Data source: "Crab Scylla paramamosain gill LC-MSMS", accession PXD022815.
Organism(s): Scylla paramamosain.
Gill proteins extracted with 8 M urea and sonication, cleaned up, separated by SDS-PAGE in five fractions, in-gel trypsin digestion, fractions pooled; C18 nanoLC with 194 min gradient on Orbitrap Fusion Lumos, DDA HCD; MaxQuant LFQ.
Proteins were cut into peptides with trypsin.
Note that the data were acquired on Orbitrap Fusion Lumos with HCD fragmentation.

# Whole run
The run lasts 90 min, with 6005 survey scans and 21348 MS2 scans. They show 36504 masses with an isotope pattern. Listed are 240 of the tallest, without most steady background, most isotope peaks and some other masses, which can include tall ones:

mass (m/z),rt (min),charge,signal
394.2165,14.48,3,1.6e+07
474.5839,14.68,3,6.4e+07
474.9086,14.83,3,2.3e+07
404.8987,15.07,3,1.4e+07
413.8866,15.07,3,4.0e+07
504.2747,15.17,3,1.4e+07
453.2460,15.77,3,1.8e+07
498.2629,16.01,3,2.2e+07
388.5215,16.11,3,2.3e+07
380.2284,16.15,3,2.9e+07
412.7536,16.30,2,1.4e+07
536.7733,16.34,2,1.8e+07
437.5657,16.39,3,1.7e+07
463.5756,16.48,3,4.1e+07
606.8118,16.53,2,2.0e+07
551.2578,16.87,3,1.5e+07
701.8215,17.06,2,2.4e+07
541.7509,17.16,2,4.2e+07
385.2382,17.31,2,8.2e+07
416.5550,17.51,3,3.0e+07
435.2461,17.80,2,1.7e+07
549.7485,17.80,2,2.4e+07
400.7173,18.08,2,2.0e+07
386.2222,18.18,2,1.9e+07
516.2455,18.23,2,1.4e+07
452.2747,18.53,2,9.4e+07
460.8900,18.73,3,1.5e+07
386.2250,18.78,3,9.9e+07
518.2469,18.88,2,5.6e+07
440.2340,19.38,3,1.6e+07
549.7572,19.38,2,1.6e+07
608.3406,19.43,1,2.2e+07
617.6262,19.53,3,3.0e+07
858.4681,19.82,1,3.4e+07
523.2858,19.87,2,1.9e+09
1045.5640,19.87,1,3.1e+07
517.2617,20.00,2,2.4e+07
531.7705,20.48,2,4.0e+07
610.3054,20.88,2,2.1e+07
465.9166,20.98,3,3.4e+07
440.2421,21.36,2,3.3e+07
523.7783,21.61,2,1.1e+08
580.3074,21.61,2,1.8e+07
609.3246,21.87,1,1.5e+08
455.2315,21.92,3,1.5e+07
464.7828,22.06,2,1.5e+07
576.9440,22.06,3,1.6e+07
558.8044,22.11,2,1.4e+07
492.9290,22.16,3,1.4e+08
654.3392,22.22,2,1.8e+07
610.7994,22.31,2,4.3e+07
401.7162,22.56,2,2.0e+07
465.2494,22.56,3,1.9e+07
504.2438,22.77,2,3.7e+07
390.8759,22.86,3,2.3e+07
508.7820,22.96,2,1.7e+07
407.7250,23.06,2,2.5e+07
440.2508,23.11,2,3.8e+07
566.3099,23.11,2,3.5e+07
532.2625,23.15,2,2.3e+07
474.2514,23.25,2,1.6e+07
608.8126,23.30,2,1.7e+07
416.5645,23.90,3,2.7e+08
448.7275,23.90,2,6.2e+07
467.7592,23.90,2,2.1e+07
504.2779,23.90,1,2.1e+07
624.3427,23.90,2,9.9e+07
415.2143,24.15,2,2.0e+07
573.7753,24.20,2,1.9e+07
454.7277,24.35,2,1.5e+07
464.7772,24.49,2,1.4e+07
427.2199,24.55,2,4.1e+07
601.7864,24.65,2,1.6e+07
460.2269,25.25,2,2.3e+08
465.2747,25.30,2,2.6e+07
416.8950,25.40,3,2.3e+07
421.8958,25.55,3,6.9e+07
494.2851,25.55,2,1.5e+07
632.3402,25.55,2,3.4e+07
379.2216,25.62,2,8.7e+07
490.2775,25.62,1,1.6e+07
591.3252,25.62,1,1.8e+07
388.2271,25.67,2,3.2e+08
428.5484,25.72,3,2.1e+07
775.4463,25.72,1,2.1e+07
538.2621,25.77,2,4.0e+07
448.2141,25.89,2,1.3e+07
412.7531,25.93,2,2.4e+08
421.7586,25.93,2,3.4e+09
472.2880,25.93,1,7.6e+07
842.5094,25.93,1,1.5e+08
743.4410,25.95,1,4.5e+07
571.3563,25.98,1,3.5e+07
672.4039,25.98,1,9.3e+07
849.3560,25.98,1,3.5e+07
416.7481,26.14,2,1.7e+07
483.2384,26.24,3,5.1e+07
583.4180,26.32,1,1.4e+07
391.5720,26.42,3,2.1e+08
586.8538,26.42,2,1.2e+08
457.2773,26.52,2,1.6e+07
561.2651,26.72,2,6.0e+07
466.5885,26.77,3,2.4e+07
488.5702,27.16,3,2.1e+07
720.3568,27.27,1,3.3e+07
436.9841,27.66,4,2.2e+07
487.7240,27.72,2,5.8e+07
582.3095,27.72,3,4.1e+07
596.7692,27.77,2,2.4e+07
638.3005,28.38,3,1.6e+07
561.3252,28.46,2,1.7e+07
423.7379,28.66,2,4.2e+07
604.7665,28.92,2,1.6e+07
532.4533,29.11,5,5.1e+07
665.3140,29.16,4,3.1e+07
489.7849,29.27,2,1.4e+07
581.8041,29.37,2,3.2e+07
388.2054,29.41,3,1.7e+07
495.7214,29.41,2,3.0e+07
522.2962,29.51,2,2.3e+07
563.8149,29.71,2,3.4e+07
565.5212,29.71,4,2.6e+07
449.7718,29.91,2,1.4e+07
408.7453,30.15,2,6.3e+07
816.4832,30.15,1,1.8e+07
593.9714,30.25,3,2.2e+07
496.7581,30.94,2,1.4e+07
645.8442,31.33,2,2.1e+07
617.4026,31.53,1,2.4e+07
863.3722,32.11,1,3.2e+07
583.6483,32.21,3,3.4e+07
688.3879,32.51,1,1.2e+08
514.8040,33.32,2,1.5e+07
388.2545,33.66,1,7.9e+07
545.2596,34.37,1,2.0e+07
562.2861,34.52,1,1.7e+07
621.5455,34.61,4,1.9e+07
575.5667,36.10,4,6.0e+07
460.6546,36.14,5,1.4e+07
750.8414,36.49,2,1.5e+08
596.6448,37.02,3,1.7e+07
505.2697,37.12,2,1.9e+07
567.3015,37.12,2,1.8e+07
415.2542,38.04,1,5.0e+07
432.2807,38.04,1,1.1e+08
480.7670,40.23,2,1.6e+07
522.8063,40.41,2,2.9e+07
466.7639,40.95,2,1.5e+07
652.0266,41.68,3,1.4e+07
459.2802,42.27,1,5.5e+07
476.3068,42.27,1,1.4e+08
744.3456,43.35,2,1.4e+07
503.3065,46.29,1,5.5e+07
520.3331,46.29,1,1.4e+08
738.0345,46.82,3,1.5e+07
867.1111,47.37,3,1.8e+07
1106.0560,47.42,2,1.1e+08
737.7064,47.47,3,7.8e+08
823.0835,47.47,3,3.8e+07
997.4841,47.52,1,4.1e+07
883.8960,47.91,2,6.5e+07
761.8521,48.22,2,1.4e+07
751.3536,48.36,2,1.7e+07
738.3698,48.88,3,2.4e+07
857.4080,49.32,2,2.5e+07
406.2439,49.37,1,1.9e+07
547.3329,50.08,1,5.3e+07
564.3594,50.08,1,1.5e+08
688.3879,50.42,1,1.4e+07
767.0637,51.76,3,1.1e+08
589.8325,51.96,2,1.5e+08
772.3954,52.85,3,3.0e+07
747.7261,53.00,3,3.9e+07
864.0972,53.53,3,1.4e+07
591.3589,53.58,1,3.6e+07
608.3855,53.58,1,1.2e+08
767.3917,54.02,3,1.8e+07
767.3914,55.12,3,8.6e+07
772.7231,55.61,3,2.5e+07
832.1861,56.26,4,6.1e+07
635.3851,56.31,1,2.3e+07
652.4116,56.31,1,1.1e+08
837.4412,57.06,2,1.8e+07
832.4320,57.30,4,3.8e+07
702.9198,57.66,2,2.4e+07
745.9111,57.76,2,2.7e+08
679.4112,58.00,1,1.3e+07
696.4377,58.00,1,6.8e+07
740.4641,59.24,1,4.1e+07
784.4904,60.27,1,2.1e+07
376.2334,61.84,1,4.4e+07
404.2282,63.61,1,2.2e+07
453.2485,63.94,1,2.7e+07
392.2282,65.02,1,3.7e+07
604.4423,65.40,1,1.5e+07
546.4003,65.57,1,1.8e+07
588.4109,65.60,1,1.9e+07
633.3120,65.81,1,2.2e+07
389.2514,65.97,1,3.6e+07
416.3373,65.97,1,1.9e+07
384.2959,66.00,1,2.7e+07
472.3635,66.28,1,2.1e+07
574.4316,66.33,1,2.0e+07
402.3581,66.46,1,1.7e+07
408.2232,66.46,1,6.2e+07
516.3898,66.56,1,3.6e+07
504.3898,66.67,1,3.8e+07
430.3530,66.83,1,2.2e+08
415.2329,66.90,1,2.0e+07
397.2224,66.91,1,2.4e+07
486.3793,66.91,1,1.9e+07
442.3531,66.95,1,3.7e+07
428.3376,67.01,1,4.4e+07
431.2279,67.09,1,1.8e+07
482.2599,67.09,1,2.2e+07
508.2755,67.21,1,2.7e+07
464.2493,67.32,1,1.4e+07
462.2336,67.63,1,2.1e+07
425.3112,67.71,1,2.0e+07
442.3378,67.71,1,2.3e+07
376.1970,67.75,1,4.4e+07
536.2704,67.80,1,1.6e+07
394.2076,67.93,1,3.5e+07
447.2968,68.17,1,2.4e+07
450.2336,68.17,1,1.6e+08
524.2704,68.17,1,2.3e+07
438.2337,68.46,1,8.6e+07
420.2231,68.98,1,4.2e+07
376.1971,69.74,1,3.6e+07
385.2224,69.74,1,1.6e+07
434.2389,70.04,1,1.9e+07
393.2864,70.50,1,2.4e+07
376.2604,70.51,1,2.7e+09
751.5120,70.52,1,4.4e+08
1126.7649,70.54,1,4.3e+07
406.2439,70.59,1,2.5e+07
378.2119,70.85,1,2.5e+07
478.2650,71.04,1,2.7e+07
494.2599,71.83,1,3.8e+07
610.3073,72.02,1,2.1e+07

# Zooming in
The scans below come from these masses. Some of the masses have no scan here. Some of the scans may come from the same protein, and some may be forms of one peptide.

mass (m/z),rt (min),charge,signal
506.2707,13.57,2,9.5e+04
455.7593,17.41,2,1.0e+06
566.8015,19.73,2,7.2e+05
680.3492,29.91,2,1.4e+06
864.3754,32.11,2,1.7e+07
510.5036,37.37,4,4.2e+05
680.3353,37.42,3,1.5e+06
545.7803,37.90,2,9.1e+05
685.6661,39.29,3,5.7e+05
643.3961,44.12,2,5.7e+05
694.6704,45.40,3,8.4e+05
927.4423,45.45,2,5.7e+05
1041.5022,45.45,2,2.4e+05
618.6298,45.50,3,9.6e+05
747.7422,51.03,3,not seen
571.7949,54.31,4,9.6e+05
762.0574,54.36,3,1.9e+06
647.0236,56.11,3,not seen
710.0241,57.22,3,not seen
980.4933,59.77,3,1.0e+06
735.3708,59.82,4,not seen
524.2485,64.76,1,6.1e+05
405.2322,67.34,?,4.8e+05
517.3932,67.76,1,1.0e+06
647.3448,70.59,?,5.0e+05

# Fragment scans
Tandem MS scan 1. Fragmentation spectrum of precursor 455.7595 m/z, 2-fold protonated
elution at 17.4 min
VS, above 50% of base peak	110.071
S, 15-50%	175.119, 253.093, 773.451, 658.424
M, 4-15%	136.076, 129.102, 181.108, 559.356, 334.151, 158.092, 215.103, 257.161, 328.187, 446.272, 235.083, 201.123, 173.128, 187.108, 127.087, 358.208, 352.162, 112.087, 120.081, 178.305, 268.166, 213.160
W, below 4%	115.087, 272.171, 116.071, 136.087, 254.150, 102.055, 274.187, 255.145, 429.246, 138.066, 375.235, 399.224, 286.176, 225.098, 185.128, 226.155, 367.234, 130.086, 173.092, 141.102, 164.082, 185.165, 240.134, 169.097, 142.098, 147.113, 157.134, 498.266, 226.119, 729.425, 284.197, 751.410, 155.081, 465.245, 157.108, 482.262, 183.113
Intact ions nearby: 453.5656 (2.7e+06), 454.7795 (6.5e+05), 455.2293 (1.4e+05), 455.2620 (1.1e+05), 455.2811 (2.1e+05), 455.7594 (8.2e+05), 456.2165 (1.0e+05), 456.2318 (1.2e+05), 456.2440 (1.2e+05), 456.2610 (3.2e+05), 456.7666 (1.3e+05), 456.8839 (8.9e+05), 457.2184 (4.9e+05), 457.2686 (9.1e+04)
Annotation:
110.071 → imm(H)
112.087 → imm(R-17)
155.081 → AT-18 internal
157.108 → y1-18
157.134 → LA-28 internal
158.092 → y1-17
173.092 → AT internal
173.128 → TV-28 internal
175.119 → y1
183.113 → TV-18 internal
185.128 → LA internal
185.165 → VL-28 internal
187.108 → DV-28 internal
201.123 → TV internal
213.160 → VL internal
215.103 → DV internal
225.098 → a2
235.083 → b2-18
253.093 → b2
257.161 → y2-17
268.166 → LAT-18 internal
274.187 → y2
284.197 → VLA internal
286.176 → LAT internal
328.187 → DVL internal
334.151 → b3-18
352.162 → b3
358.208 → y3-17
375.235 → y3
399.224 → DVLA internal
429.246 → y4-17
446.272 → y4
465.245 → b4
559.356 → y5
658.424 → y6
773.451 → y7
Suggested sequence: HDVLATVR - confident

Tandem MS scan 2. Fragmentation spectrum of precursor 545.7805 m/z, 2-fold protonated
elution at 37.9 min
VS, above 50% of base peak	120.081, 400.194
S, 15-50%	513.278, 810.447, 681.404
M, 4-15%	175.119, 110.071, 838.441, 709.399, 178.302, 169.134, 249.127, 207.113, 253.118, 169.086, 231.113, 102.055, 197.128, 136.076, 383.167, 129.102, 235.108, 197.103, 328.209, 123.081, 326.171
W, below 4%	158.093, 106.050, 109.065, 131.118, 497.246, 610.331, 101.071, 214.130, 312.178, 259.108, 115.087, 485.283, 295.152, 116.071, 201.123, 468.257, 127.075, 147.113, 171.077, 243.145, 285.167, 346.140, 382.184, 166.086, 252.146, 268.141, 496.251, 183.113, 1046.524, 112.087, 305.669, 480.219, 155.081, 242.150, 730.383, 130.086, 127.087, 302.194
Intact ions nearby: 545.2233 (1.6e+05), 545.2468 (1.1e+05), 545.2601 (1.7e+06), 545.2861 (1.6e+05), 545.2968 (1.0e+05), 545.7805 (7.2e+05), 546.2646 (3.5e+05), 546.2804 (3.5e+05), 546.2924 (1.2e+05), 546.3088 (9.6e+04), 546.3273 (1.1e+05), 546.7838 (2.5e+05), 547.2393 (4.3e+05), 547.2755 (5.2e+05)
Annotation:
102.055 → imm(E)
106.050 → y1
112.087 → imm(R-17)
120.081 → imm(F)
169.134 → PV-28 internal
197.103 → b2-17
197.128 → PV internal
214.130 → b2
235.108 → y2-18
253.118 → y2
268.141 → b3-17
285.167 → b3
305.669 → b6(2+)
326.171 → DIP internal
382.184 → b4-18
383.167 → b4-17
400.194 → b4
485.283 → a5
496.251 → b5-17
513.278 → b5
610.331 → b6
681.404 → a7
709.399 → b7
810.447 → a8
838.441 → b8
Suggested sequence: GRADIPVEFS - confident

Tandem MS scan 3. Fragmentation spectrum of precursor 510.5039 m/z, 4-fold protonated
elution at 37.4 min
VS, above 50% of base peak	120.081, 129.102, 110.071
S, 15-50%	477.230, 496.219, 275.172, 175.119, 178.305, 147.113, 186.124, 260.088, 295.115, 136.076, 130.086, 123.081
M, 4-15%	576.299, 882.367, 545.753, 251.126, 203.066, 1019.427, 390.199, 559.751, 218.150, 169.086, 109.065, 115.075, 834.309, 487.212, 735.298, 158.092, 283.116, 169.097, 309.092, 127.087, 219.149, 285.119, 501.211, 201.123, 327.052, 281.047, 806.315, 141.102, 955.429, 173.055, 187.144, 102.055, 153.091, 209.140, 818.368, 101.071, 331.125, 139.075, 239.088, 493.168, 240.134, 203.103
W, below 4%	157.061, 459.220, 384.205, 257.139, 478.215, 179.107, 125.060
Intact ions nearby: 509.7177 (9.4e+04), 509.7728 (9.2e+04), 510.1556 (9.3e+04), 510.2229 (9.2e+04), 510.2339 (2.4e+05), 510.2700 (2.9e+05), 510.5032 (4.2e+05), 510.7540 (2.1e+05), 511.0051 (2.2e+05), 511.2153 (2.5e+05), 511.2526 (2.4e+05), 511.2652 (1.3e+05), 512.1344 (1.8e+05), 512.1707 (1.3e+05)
Annotation:
102.055 → imm(E)
110.071 → imm(H)
120.081 → imm(F)
129.102 → y1-18
130.086 → y1-17
147.113 → y1
169.097 → b2-17
173.055 → DG internal
186.124 → b2
201.123 → y2-17
203.066 → SD internal
218.150 → y2
260.088 → SDG internal
275.172 → y3
331.125 → SDGA internal
384.205 → FHV internal
390.199 → y4
459.220 → y5-18
477.230 → y5
501.211 → b9-18(2+)
559.751 → b10(2+)
576.299 → y6
735.298 → b7
818.368 → b8-64
882.367 → b8
955.429 → b9-64
1019.427 → b9
Suggested sequence: GKTEGM[Oxidation]DFHVVVFVSDGAK - confident

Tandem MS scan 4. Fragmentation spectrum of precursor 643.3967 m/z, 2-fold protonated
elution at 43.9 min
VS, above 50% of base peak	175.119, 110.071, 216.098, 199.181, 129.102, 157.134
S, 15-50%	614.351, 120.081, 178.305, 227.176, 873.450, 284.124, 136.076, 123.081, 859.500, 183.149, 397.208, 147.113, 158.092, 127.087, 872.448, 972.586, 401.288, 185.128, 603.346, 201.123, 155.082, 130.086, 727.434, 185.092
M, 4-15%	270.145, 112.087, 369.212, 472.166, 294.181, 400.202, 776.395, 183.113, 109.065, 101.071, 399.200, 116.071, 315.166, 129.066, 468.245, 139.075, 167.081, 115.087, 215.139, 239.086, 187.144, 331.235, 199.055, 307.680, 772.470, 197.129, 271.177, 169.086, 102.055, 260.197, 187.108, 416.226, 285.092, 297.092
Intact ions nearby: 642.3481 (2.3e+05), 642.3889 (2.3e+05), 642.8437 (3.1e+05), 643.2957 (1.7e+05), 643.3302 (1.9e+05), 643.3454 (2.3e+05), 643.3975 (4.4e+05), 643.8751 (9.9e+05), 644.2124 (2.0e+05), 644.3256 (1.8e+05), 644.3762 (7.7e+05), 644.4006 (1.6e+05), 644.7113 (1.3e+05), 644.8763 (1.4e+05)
Annotation:
102.055 → imm(E)
112.087 → imm(R-17)
129.102 → y1-18
130.086 → y1-17
147.113 → y1
187.144 → a2
197.129 → b2-18
215.139 → b2
772.470 → y7
859.500 → y8
972.586 → y9
Suggested sequence: TLVLSVRAAVEK - leaning

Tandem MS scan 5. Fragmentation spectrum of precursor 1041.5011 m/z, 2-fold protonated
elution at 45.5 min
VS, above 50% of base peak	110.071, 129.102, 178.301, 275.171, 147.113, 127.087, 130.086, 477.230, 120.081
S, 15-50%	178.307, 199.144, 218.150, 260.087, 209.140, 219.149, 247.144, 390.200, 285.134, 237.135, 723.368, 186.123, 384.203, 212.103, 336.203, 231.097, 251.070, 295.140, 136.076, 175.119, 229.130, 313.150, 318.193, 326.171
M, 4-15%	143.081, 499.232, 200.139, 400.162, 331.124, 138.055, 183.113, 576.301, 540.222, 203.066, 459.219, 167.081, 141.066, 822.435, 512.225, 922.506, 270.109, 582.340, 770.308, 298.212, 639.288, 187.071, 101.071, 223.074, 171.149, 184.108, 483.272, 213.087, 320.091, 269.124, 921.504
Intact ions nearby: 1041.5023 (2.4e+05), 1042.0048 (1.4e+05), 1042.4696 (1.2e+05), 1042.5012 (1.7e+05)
Relative to scan 3, this peptide measures about 43.00 Da heavier. Shared peaks include scan 3's y1, y2, y3, y4, y5 and y6. Moved by the same mass: that scan's b2 to 229.130.
Annotation:
110.071 → imm(H)
120.081 → imm(F)
129.102 → y1-18
130.086 → y1-17
147.113 → y1
200.139 → y2-18
212.103 → b2-17
218.150 → y2
229.130 → b2
260.087 → SDG internal
275.171 → y3
298.212 → VVV internal
313.150 → b3-17
320.091 → GM[Oxidation]D internal
331.124 → SDGA internal
336.203 → HVV internal
384.203 → FHV internal
390.200 → y4
400.162 → DFH internal
459.219 → b4
477.230 → y5
483.272 → FHVV internal
499.232 → DFHV internal
576.301 → y6
723.368 → y7
822.435 → y8
921.504 → y9
Suggested sequence: GK[Carbamyl]TEGM[Oxidation]DFHVVVFVSDGAK - leaning; alternatively [Carbamyl]-GKTEGM[Oxidation]DFHVVVFVSDGAK - doubtful
Positional isomers that this scan does not fully resolve.

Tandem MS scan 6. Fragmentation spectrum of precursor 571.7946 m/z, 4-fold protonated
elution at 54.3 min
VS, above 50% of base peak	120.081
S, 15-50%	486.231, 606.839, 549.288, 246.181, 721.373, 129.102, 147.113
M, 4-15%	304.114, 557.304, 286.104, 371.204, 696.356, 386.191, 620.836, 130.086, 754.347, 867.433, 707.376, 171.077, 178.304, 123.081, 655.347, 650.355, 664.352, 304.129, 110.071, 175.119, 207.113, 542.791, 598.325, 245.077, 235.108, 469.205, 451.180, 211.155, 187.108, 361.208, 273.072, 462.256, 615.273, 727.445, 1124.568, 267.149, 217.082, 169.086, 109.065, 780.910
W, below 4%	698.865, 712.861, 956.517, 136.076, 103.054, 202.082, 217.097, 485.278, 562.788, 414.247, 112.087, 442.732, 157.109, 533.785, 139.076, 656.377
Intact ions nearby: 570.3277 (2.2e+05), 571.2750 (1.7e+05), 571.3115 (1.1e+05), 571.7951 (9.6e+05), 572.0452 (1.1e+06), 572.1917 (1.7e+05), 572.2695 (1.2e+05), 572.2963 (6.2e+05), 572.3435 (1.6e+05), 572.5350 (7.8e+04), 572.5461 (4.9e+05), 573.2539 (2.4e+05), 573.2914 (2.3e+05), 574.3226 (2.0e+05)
Annotation:
112.087 → imm(R-17)
120.081 → b2-17(2+)
129.102 → y1-18
130.086 → y1-17
147.113 → y1
187.108 → VS internal
202.082 → SN internal
217.082 → TD internal
235.108 → b4-17(2+)
245.077 → DE internal
246.181 → y2
286.104 → STD-18 internal
304.114 → STD internal
361.208 → y3
371.204 → b3
386.191 → b6(2+)
442.732 → b7(2+)
451.180 → FSTD internal
462.256 → y4
469.205 → b4-17
486.231 → b4
533.785 → b9-18(2+)
542.791 → b9(2+)
549.288 → y5
557.304 → y15(3+)
562.788 → b10-17(2+)
615.273 → b5
620.836 → b11(2+)
655.347 → b12-18(2+)
664.352 → b12(2+)
696.356 → y6
712.861 → b13-17(2+)
721.373 → b13(2+)
754.347 → b6-17
867.433 → b7-17
1124.568 → b10-17
Suggested sequence: RVDDERIISGVSNFFSTDVK - confident

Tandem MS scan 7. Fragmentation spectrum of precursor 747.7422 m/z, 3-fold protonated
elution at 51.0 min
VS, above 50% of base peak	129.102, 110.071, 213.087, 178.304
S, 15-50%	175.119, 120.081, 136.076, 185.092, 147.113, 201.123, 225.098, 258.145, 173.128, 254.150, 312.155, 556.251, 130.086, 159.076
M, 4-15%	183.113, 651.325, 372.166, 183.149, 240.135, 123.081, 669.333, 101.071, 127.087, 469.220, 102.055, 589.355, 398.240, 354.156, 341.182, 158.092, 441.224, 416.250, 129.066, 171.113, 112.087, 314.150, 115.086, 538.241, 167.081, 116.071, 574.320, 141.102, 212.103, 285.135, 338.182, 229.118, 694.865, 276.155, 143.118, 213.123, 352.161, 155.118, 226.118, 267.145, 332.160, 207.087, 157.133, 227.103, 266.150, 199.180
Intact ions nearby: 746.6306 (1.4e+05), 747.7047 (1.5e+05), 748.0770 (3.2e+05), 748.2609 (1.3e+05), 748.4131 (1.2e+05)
Annotation:
102.055 → imm(E)
110.071 → imm(H)
120.081 → imm(F)
129.102 → y1-18
130.086 → y1-17
147.113 → y1
258.145 → y2-18
276.155 → y2
312.155 → VPD internal
314.150 → PSF-18 internal
332.160 → PSF internal
338.182 → HSL internal
354.156 → SFH-18 internal
372.166 → SFH internal
398.240 → b4-18
416.250 → b4
469.220 → PSFH internal
556.251 → PSFHS internal
574.320 → b6
589.355 → y5
669.333 → PSFHSL internal
Suggested sequence: SSKLSAVTVPDVPSFHSLIEK - tentative

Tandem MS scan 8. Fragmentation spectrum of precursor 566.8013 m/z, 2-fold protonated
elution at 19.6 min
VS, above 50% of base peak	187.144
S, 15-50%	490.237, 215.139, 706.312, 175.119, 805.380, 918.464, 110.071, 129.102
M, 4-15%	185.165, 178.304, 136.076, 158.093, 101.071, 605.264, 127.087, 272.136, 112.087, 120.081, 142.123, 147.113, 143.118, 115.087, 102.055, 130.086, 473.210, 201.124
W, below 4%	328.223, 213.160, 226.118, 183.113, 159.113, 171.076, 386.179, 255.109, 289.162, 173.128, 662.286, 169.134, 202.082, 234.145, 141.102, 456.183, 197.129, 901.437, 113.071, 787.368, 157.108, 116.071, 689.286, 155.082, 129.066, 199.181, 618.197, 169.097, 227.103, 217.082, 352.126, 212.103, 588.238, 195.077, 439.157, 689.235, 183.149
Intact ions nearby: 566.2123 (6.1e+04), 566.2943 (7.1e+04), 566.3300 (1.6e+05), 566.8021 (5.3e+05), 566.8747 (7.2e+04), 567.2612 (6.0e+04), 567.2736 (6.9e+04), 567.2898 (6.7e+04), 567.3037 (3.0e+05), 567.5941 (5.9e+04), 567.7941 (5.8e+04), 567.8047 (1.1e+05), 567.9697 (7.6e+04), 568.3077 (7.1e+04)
Annotation:
112.087 → imm(R-17)
157.108 → y1-18
158.093 → y1-17
173.128 → VT-28 internal
175.119 → y1
183.113 → VT-18 internal
185.165 → IV-28 internal
187.144 → a2
197.129 → b2-18
201.124 → VT internal
202.082 → SN internal
213.160 → IV internal
215.139 → b2
217.082 → TD internal
272.136 → y2-17
289.162 → y2
328.223 → b3
386.179 → y3-17
473.210 → y4-17
490.237 → y4
588.238 → y5-17
605.264 → y5
689.286 → y6-17
706.312 → y6
787.368 → y7-18
805.380 → y7
901.437 → y8-17
918.464 → y8
Suggested sequence: TIIVTDSNNR - confident

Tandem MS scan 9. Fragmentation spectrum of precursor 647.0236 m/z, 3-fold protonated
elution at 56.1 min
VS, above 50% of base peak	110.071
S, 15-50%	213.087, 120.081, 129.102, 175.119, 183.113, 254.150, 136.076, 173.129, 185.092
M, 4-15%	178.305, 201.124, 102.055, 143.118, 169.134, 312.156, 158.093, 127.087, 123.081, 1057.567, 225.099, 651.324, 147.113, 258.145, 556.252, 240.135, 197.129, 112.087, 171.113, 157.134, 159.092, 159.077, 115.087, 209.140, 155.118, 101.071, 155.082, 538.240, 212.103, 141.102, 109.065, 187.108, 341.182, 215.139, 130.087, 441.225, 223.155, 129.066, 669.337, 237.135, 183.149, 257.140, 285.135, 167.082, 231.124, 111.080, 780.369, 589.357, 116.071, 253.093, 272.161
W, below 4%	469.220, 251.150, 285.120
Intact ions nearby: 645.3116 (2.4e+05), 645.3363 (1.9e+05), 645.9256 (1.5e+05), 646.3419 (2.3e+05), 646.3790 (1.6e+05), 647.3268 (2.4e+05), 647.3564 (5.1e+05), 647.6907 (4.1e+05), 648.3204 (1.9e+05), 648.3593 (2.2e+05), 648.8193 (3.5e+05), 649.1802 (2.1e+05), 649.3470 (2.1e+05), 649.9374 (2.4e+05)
Annotation:
102.055 → imm(E)
110.071 → imm(H)
120.081 → imm(F)
129.102 → y1-18
130.087 → y1-17
147.113 → y1
173.129 → a2
183.113 → b2-18
201.124 → b2
254.150 → b3-18
258.145 → y2-18
272.161 → b3
312.156 → VPD internal
469.220 → PSFH internal
556.252 → PSFHS internal
589.357 → y5
669.337 → PSFHSL internal
1057.567 → y9
Suggested sequence: LSAVTVPDVPSFHSLIEK - fairly confident

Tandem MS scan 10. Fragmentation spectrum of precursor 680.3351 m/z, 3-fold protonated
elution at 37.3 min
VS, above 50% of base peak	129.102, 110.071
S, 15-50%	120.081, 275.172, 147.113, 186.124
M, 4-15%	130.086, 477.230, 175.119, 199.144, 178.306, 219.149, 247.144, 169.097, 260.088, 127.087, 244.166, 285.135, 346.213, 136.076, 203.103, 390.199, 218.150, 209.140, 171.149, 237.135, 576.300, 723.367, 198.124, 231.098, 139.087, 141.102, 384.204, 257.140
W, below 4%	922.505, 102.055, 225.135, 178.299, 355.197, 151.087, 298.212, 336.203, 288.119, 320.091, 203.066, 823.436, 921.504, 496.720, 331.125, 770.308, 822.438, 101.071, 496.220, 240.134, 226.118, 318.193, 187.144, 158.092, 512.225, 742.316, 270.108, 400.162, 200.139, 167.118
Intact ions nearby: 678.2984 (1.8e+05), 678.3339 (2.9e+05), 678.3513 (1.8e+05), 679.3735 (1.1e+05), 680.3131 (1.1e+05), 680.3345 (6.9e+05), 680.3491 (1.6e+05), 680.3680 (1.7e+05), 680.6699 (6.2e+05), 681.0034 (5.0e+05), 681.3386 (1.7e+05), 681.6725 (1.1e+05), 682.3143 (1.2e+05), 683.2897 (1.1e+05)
Same neutral mass as scan 3, at another charge and at about the same time. The peaks in common include scan 3's b2, y1, y2, y3, y4, y5 and y6.
Annotation:
102.055 → imm(E)
110.071 → imm(H)
120.081 → imm(F)
129.102 → y1-18
130.086 → y1-17
147.113 → y1
169.097 → b2-17
186.124 → b2
200.139 → y2-18
218.150 → y2
260.088 → SDG internal
270.108 → TEG-18 internal
275.172 → y3
288.119 → TEG internal
298.212 → VVV internal
320.091 → GM[Oxidation]D internal
331.125 → SDGA internal
336.203 → HVV internal
346.213 → VVF internal
384.204 → FHV internal
390.199 → y4
400.162 → DFH internal
477.230 → y5
576.300 → y6
723.367 → y7
822.438 → y8
921.504 → y9
Suggested sequence: GKTEGM[Oxidation]DFHVVVFVSDGAK - confident

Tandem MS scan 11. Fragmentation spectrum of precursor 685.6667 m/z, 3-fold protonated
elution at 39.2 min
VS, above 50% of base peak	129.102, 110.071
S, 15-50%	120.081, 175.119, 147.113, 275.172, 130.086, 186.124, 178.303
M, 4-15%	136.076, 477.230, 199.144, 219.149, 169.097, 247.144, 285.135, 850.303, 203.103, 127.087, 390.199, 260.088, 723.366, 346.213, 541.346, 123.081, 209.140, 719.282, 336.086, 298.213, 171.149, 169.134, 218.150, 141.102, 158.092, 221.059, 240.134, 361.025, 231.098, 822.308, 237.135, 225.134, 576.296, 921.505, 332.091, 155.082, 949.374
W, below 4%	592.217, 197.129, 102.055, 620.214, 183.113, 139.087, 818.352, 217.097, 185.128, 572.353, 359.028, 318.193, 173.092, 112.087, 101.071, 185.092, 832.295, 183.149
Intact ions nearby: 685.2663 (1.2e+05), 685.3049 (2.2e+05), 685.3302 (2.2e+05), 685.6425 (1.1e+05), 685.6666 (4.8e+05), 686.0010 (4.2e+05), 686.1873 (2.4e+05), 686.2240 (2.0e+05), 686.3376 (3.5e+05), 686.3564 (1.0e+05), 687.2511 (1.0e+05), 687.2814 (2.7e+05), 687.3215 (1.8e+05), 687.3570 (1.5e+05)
Relative to scan 3, this peptide measures about 15.99 Da heavier. The peaks in common include that scan's b2, y1, y2, y3, y4, y5 and y6.
Annotation:
102.055 → imm(E)
110.071 → imm(H)
120.081 → imm(F)
129.102 → y1-18
130.086 → y1-17
147.113 → y1
169.097 → b2-17
186.124 → b2
218.150 → y2
260.088 → SDG internal
275.172 → y3
298.213 → VVV internal
336.086 → GM[Dioxidation]D internal
346.213 → VVF internal
390.199 → y4
477.230 → y5
576.296 → y6
723.366 → y7
921.505 → y9
Suggested sequence: GKTEGM[Dioxidation]DFHVVVFVSDGAK - leaning

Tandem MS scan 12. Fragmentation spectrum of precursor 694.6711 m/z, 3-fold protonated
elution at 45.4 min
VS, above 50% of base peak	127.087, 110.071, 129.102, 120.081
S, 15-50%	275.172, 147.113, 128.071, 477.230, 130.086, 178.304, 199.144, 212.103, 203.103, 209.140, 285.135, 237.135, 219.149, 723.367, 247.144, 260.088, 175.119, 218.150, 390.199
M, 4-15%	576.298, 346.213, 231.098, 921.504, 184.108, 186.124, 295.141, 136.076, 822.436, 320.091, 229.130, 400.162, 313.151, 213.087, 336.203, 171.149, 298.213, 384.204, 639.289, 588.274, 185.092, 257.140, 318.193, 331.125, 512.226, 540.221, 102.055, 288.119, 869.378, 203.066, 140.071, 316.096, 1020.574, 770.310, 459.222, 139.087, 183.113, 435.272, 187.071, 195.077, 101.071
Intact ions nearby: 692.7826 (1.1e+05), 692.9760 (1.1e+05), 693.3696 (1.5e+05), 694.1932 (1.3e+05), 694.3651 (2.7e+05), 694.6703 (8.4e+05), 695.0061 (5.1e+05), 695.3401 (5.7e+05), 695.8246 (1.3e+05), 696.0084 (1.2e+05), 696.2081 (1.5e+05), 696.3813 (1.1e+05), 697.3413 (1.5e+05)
Relative to scan 3, the neutral mass is about 43.00 Da heavier. Recurring here: scan 3's y1, y2, y3, y4, y5 and y6. Moved by the same mass: scan 3's b2 to 229.130.
Annotation:
102.055 → imm(E)
110.071 → imm(H)
120.081 → imm(F)
129.102 → y1-18
130.086 → y1-17
147.113 → y1
212.103 → b2-17
218.150 → y2
229.130 → b2
260.088 → SDG internal
275.172 → y3
288.119 → TEG internal
298.213 → VVV internal
313.151 → b3-17
320.091 → GM[Oxidation]D internal
331.125 → SDGA internal
336.203 → HVV internal
346.213 → VVF internal
384.204 → FHV internal
390.199 → y4
400.162 → DFH internal
435.272 → HVVV internal
459.222 → b4
477.230 → y5
576.298 → y6
723.367 → y7
822.436 → y8
921.504 → y9
1020.574 → y10
Suggested sequence: GK[Carbamyl]TEGM[Oxidation]DFHVVVFVSDGAK - leaning; alternatively [Carbamyl]-GKTEGM[Oxidation]DFHVVVFVSDGAK - doubtful
Positional isomers that this scan does not fully resolve.

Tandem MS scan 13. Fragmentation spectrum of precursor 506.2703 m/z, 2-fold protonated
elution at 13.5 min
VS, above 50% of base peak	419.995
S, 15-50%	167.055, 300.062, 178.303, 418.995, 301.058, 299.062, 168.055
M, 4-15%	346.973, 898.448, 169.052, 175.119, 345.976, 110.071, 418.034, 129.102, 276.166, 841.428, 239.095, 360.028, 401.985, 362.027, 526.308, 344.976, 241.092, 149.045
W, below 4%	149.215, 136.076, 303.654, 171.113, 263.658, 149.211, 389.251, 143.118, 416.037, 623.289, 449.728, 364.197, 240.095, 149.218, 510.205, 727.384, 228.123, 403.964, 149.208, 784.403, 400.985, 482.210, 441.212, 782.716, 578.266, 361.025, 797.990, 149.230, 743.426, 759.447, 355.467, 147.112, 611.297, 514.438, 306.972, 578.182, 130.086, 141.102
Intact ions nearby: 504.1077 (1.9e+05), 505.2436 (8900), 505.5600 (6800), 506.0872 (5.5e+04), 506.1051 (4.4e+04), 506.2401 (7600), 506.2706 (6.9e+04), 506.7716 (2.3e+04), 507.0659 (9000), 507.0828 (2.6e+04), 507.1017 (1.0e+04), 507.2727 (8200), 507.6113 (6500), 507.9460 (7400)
Annotation:
110.071 → imm(H)
143.118 → a2
171.113 → b2
175.119 → y1
276.166 → y2
364.197 → y6(2+)
389.251 → y3
441.212 → y9-17(2+)
449.728 → y9(2+)
526.308 → y4
623.289 → b7
727.384 → y6
784.403 → y7
841.428 → y8
898.448 → y9
Suggested sequence: LGGGSNHITR - fairly confident

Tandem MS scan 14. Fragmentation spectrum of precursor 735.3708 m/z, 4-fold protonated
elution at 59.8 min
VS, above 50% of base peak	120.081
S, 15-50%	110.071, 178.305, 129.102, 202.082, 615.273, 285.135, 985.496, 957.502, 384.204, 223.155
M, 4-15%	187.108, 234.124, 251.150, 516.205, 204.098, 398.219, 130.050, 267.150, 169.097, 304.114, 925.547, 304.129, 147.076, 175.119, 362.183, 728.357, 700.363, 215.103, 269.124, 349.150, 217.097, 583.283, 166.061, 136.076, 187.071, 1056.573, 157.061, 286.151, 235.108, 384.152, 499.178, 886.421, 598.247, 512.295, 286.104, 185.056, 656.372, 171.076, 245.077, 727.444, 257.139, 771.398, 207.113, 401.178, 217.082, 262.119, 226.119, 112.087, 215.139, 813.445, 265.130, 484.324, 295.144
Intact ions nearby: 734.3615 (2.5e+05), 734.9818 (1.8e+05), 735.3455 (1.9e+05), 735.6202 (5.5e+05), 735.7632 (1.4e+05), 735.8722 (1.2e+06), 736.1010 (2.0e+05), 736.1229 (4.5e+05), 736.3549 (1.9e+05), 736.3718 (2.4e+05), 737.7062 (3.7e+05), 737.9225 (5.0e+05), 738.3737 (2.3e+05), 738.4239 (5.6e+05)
Annotation:
110.071 → imm(H)
112.087 → imm(R-17)
120.081 → imm(F)
130.050 → y1-17
147.076 → y1
187.071 → y2-17
187.108 → a2
204.098 → y2
215.103 → b2
286.104 → STD-18 internal
304.114 → STD internal
349.150 → SNF internal
384.204 → VFH internal
398.219 → FHI internal
401.178 → DER internal
512.295 → KVFH internal
516.205 → DDER internal
583.283 → y5
598.247 → b5-17
615.273 → b5
700.363 → a6
728.357 → b6
957.502 → a9
985.496 → b9
1056.573 → y9
Suggested sequence: VDDERIISGVSNFFSTDVKVFHIEGQ - fairly confident

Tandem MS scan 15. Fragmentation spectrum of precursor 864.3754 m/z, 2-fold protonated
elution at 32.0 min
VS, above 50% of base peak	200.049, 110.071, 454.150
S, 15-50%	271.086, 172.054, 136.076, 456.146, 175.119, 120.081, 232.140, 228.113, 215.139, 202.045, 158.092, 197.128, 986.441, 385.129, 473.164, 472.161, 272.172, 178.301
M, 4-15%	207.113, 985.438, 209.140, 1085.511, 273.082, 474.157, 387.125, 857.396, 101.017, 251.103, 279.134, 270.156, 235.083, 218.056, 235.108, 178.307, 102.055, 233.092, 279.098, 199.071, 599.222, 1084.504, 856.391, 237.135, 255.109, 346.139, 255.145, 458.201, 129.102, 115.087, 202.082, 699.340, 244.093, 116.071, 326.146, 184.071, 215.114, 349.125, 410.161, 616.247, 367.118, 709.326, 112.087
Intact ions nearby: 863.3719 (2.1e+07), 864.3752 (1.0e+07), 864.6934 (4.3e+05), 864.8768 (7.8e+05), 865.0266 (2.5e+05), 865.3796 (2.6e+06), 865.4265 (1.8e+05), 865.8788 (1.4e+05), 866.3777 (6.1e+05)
Annotation:
102.055 → imm(E)
110.071 → imm(H)
112.087 → imm(R-17)
120.081 → imm(F)
136.076 → imm(Y)
158.092 → y1-17
175.119 → y1
215.114 → y2-17
232.140 → y2
251.103 → a2
279.098 → b2
458.201 → y4-17
709.326 → y6
856.391 → y7
985.438 → y8
1084.504 → y9
Suggested sequence: YDNNHVEFSFNEGR - confident

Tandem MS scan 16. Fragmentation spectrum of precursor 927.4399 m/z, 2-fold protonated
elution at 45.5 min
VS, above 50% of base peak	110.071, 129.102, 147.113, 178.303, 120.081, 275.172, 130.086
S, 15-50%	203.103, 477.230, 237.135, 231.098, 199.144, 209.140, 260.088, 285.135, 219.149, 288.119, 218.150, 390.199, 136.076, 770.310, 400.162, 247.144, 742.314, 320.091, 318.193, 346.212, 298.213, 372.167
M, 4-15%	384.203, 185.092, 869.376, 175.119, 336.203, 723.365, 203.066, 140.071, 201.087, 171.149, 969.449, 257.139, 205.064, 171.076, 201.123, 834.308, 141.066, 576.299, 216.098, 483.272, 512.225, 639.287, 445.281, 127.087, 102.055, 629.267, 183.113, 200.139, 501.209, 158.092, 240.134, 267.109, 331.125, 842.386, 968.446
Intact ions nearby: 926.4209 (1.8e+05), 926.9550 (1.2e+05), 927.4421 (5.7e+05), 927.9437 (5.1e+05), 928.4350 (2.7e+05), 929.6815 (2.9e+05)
Relative to scan 10, the neutral mass is about 185.12 Da lighter. Recurring here: that scan's y1, y2, y3, y4, y5, y6 and y7.
Annotation:
102.055 → imm(E)
110.071 → imm(H)
120.081 → imm(F)
129.102 → y1-18
130.086 → y1-17
147.113 → y1
171.149 → VV-28 internal
199.144 → VV internal
200.139 → y2-18
201.123 → y2-17
203.066 → SD internal
203.103 → a2
205.064 → GM[Oxidation] internal
209.140 → HV-28 internal
218.150 → y2
219.149 → VF-28 internal
231.098 → b2
237.135 → HV internal
247.144 → VF internal
257.139 → FH-28 internal
260.088 → SDG internal
275.172 → y3
285.135 → FH internal
288.119 → b3
298.213 → VVV internal
320.091 → GM[Oxidation]D internal
331.125 → SDGA internal
336.203 → HVV internal
346.212 → VVF internal
384.203 → FHV internal
390.199 → y4
400.162 → DFH internal
445.281 → VVVF internal
477.230 → y5
483.272 → FHVV internal
576.299 → y6
723.365 → y7
770.310 → b7-64
834.308 → b7
869.376 → b8-64
968.446 → b9-64
Suggested sequence: TEGM[Oxidation]DFHVVVFVSDGAK - confident

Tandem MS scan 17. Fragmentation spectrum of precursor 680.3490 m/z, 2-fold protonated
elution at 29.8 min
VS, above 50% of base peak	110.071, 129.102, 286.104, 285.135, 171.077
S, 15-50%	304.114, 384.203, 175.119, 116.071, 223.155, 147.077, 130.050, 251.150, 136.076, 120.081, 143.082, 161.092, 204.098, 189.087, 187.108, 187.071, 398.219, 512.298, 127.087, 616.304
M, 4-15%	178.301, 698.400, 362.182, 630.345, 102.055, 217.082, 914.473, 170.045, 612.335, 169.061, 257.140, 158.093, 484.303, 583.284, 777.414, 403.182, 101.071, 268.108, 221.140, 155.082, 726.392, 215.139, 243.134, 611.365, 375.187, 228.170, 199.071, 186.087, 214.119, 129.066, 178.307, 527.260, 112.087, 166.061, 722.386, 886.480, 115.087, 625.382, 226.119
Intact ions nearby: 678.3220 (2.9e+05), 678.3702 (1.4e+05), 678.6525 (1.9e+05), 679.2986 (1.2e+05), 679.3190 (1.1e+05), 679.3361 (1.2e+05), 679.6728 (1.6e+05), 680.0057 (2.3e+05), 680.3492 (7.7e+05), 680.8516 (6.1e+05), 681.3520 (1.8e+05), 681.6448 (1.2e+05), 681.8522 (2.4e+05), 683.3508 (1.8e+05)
Against scan 14, this peptide measures about 1578.77 Da lighter. The peaks in common include scan 14's y1, y2 and y5.
Annotation:
101.071 → imm(Q)
102.055 → imm(E)
110.071 → imm(H)
120.081 → imm(F)
129.066 → y1-18
130.050 → y1-17
147.077 → y1
161.092 → a2
171.077 → b2-18
186.087 → y2-18
187.071 → y2-17
189.087 → b2
204.098 → y2
286.104 → b3-18
304.114 → b3
375.187 → a4
384.203 → VFH internal
398.219 → FHI internal
403.182 → b4
512.298 → KVFH internal
527.260 → FHIE internal
583.284 → y5
612.335 → b6-18
630.345 → b6
777.414 → b7
886.480 → a8
914.473 → b8
Suggested sequence: STDVKVFHIEGQ - confident

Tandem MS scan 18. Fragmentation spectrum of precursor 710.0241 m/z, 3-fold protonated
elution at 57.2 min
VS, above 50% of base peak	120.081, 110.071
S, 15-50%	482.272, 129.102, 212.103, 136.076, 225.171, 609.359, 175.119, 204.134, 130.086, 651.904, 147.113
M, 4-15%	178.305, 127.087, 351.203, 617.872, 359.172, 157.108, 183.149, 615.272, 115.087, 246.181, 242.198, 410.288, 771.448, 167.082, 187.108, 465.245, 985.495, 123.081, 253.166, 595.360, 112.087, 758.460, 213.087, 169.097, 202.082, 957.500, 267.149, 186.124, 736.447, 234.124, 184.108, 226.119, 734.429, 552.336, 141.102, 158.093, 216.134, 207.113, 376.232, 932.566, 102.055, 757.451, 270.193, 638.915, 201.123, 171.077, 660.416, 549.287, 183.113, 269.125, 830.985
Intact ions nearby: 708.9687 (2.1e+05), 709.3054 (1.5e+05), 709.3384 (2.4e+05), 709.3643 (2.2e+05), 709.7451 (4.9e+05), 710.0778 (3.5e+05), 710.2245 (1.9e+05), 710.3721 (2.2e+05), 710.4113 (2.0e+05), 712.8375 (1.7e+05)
Relative to scan 6, the neutral mass is about 156.10 Da lighter. The peaks in common include scan 6's y1, y2 and y5.
Annotation:
102.055 → imm(E)
112.087 → imm(R-17)
120.081 → imm(F)
129.102 → y1-18
130.086 → y1-17
147.113 → y1
187.108 → a2
246.181 → y2
549.287 → y5
615.272 → b5
957.500 → a9
985.495 → b9
Suggested sequence: VDDERIISGVSNFFSTDVK - fairly confident

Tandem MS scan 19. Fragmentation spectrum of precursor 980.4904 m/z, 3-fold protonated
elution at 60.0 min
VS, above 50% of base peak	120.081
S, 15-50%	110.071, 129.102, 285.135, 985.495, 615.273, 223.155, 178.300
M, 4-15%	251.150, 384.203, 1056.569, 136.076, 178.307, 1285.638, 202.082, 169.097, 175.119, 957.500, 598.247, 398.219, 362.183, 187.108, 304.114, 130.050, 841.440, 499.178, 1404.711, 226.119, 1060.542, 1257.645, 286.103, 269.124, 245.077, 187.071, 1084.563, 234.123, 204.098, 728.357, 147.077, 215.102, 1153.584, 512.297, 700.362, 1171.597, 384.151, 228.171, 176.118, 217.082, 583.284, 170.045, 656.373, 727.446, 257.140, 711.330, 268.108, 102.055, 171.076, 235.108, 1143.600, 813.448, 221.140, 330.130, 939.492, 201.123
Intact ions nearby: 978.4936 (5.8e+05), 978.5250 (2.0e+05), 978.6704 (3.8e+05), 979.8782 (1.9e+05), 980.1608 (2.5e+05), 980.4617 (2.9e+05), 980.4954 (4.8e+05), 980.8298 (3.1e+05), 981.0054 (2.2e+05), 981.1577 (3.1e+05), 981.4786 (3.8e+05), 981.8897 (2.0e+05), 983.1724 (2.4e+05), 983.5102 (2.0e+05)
Annotation:
102.055 → imm(E)
110.071 → imm(H)
120.081 → imm(F)
130.050 → y1-17
147.077 → y1
187.071 → y2-17
187.108 → a2
201.123 → IS internal
202.082 → SN internal
204.098 → y2
215.102 → b2
217.082 → TD internal
223.155 → HI-28 internal
228.171 → VK internal
235.108 → FS internal
245.077 → DE internal
251.150 → HI internal
257.140 → FH-28 internal
285.135 → FH internal
286.103 → STD-18 internal
304.114 → STD internal
330.130 → b3
384.203 → VFH internal
398.219 → FHI internal
512.297 → KVFH internal
583.284 → y5
598.247 → b5-17
615.273 → b5
700.362 → a6
711.330 → b6-17
728.357 → b6
813.448 → a7
841.440 → b7
957.500 → a9
985.495 → b9
1056.569 → a10
1084.563 → b10
1143.600 → a11
1153.584 → b11-18
1171.597 → b11
1257.645 → a12
1285.638 → b12
Suggested sequence: VDDERIISGVSNFFSTDVKVFHIEGQ with an M+1 precursor - confident

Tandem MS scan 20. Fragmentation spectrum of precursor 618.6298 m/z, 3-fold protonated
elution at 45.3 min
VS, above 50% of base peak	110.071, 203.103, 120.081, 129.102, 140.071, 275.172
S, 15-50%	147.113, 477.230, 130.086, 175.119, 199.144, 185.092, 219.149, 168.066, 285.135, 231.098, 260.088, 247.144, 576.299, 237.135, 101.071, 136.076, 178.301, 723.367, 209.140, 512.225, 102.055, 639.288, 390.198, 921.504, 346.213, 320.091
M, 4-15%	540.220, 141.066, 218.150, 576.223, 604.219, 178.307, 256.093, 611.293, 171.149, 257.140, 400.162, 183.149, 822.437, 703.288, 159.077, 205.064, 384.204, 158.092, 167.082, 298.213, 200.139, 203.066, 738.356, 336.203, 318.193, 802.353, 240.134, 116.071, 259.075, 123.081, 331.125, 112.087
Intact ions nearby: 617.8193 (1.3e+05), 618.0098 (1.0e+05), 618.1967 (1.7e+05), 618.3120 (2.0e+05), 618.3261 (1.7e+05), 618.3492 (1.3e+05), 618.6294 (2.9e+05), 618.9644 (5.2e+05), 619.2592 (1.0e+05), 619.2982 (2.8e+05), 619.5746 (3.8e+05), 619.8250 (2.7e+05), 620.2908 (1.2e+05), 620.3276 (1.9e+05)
The same neutral mass as scan 16, at another charge and at about the same time. Shared peaks include that scan's b2, y1, y2, y3, y4, y5, y6 and y7.
Annotation:
102.055 → imm(E)
110.071 → imm(H)
120.081 → imm(F)
129.102 → y1-18
130.086 → y1-17
147.113 → y1
171.149 → VV-28 internal
199.144 → VV internal
200.139 → y2-18
203.066 → SD internal
203.103 → a2
205.064 → GM[Oxidation] internal
209.140 → HV-28 internal
218.150 → y2
219.149 → VF-28 internal
231.098 → b2
237.135 → HV internal
247.144 → VF internal
257.140 → FH-28 internal
260.088 → SDG internal
275.172 → y3
285.135 → FH internal
298.213 → VVV internal
320.091 → GM[Oxidation]D internal
331.125 → SDGA internal
336.203 → HVV internal
346.213 → VVF internal
384.204 → FHV internal
390.198 → y4
400.162 → DFH internal
477.230 → y5
576.299 → y6
723.367 → y7
822.437 → y8
921.504 → y9
Suggested sequence: TEGM[Oxidation]DFHVVVFVSDGAK - confident

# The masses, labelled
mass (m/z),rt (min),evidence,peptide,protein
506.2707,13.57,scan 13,LGGGSNHITR,Hemocyanin subunit 1 (A0A0U1ZVT9)
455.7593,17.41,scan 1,HDVLATVR,Hemocyanin subunit 1 (A0A0U1ZVT9)
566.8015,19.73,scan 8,TIIVTDSNNR,Multiple epidermal growth factor-like domains protein 6 (A0AAW0UXF4)
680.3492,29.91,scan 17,STDVKVFHIEGQ,Hemocyanin subunit 1 (A0A0U1ZVT9)
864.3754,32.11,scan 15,YDNNHVEFSFNEGR,Hemocyanin subunit 1 (A0A0U1ZVT9)
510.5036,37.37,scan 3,GKTEGM[Oxidation]DFHVVVFVSDGAK,Hemocyanin subunit 1 (A0A0U1ZVT9)
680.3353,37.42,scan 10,GKTEGM[Oxidation]DFHVVVFVSDGAK,Hemocyanin subunit 1 (A0A0U1ZVT9)
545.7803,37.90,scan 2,GRADIPVEFS,Multiple epidermal growth factor-like domains protein 6 (A0AAW0UXF4)
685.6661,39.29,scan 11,GKTEGM[Dioxidation]DFHVVVFVSDGAK (uncertain),"Hemocyanin subunit 1 (A0A0U1ZVT9), if the peptide is right"
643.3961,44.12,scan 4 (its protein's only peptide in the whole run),TLVLSVRAAVEK (uncertain),"RUN domain-containing protein (A0AAW0UJK7), if the peptide is right (rests on one peptide)"
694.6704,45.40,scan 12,GK[Carbamyl]TEGM[Oxidation]DFHVVVFVSDGAK (site uncertain),Hemocyanin subunit 1 (A0A0U1ZVT9)
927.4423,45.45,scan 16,TEGM[Oxidation]DFHVVVFVSDGAK,Hemocyanin subunit 1 (A0A0U1ZVT9)
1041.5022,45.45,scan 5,GK[Carbamyl]TEGM[Oxidation]DFHVVVFVSDGAK (site uncertain),Hemocyanin subunit 1 (A0A0U1ZVT9)
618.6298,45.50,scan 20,TEGM[Oxidation]DFHVVVFVSDGAK,Hemocyanin subunit 1 (A0A0U1ZVT9)
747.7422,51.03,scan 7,SSKLSAVTVPDVPSFHSLIEK (uncertain),"Hemocyanin subunit 1 (A0A0U1ZVT9), if the peptide is right"
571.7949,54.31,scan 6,RVDDERIISGVSNFFSTDVK,Hemocyanin subunit 1 (A0A0U1ZVT9)
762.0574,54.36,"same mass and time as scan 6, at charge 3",RVDDERIISGVSNFFSTDVK,Hemocyanin subunit 1 (A0A0U1ZVT9)
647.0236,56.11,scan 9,LSAVTVPDVPSFHSLIEK,Hemocyanin subunit 1 (A0A0U1ZVT9)
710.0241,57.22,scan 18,VDDERIISGVSNFFSTDVK,Hemocyanin subunit 1 (A0A0U1ZVT9)
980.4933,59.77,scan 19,VDDERIISGVSNFFSTDVKVFHIEGQ with an M+1 precursor,Hemocyanin subunit 1 (A0A0U1ZVT9)
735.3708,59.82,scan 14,VDDERIISGVSNFFSTDVKVFHIEGQ,Hemocyanin subunit 1 (A0A0U1ZVT9)
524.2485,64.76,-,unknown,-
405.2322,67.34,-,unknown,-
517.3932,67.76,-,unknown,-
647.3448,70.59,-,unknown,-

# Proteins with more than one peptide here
- Scans 1, 3, 5, 6, 9, 10, 12, 13, 14, 15, 16, 17, 18, 19 and 20: 10 peptides of Hemocyanin subunit 1 (A0A0U1ZVT9). These scans cover residues 495-502, 509-522, 535-544, 548-565, 596-614 and 650-676 of its 676 residues. Scans 7 and 11 may belong here too.
- Scans 2 and 8: 2 peptides of Multiple epidermal growth factor-like domains protein 6 (O3P69_000417, A0AAW0UXF4). These scans cover residues 371-380 and 1853-1862 of its 1862 residues.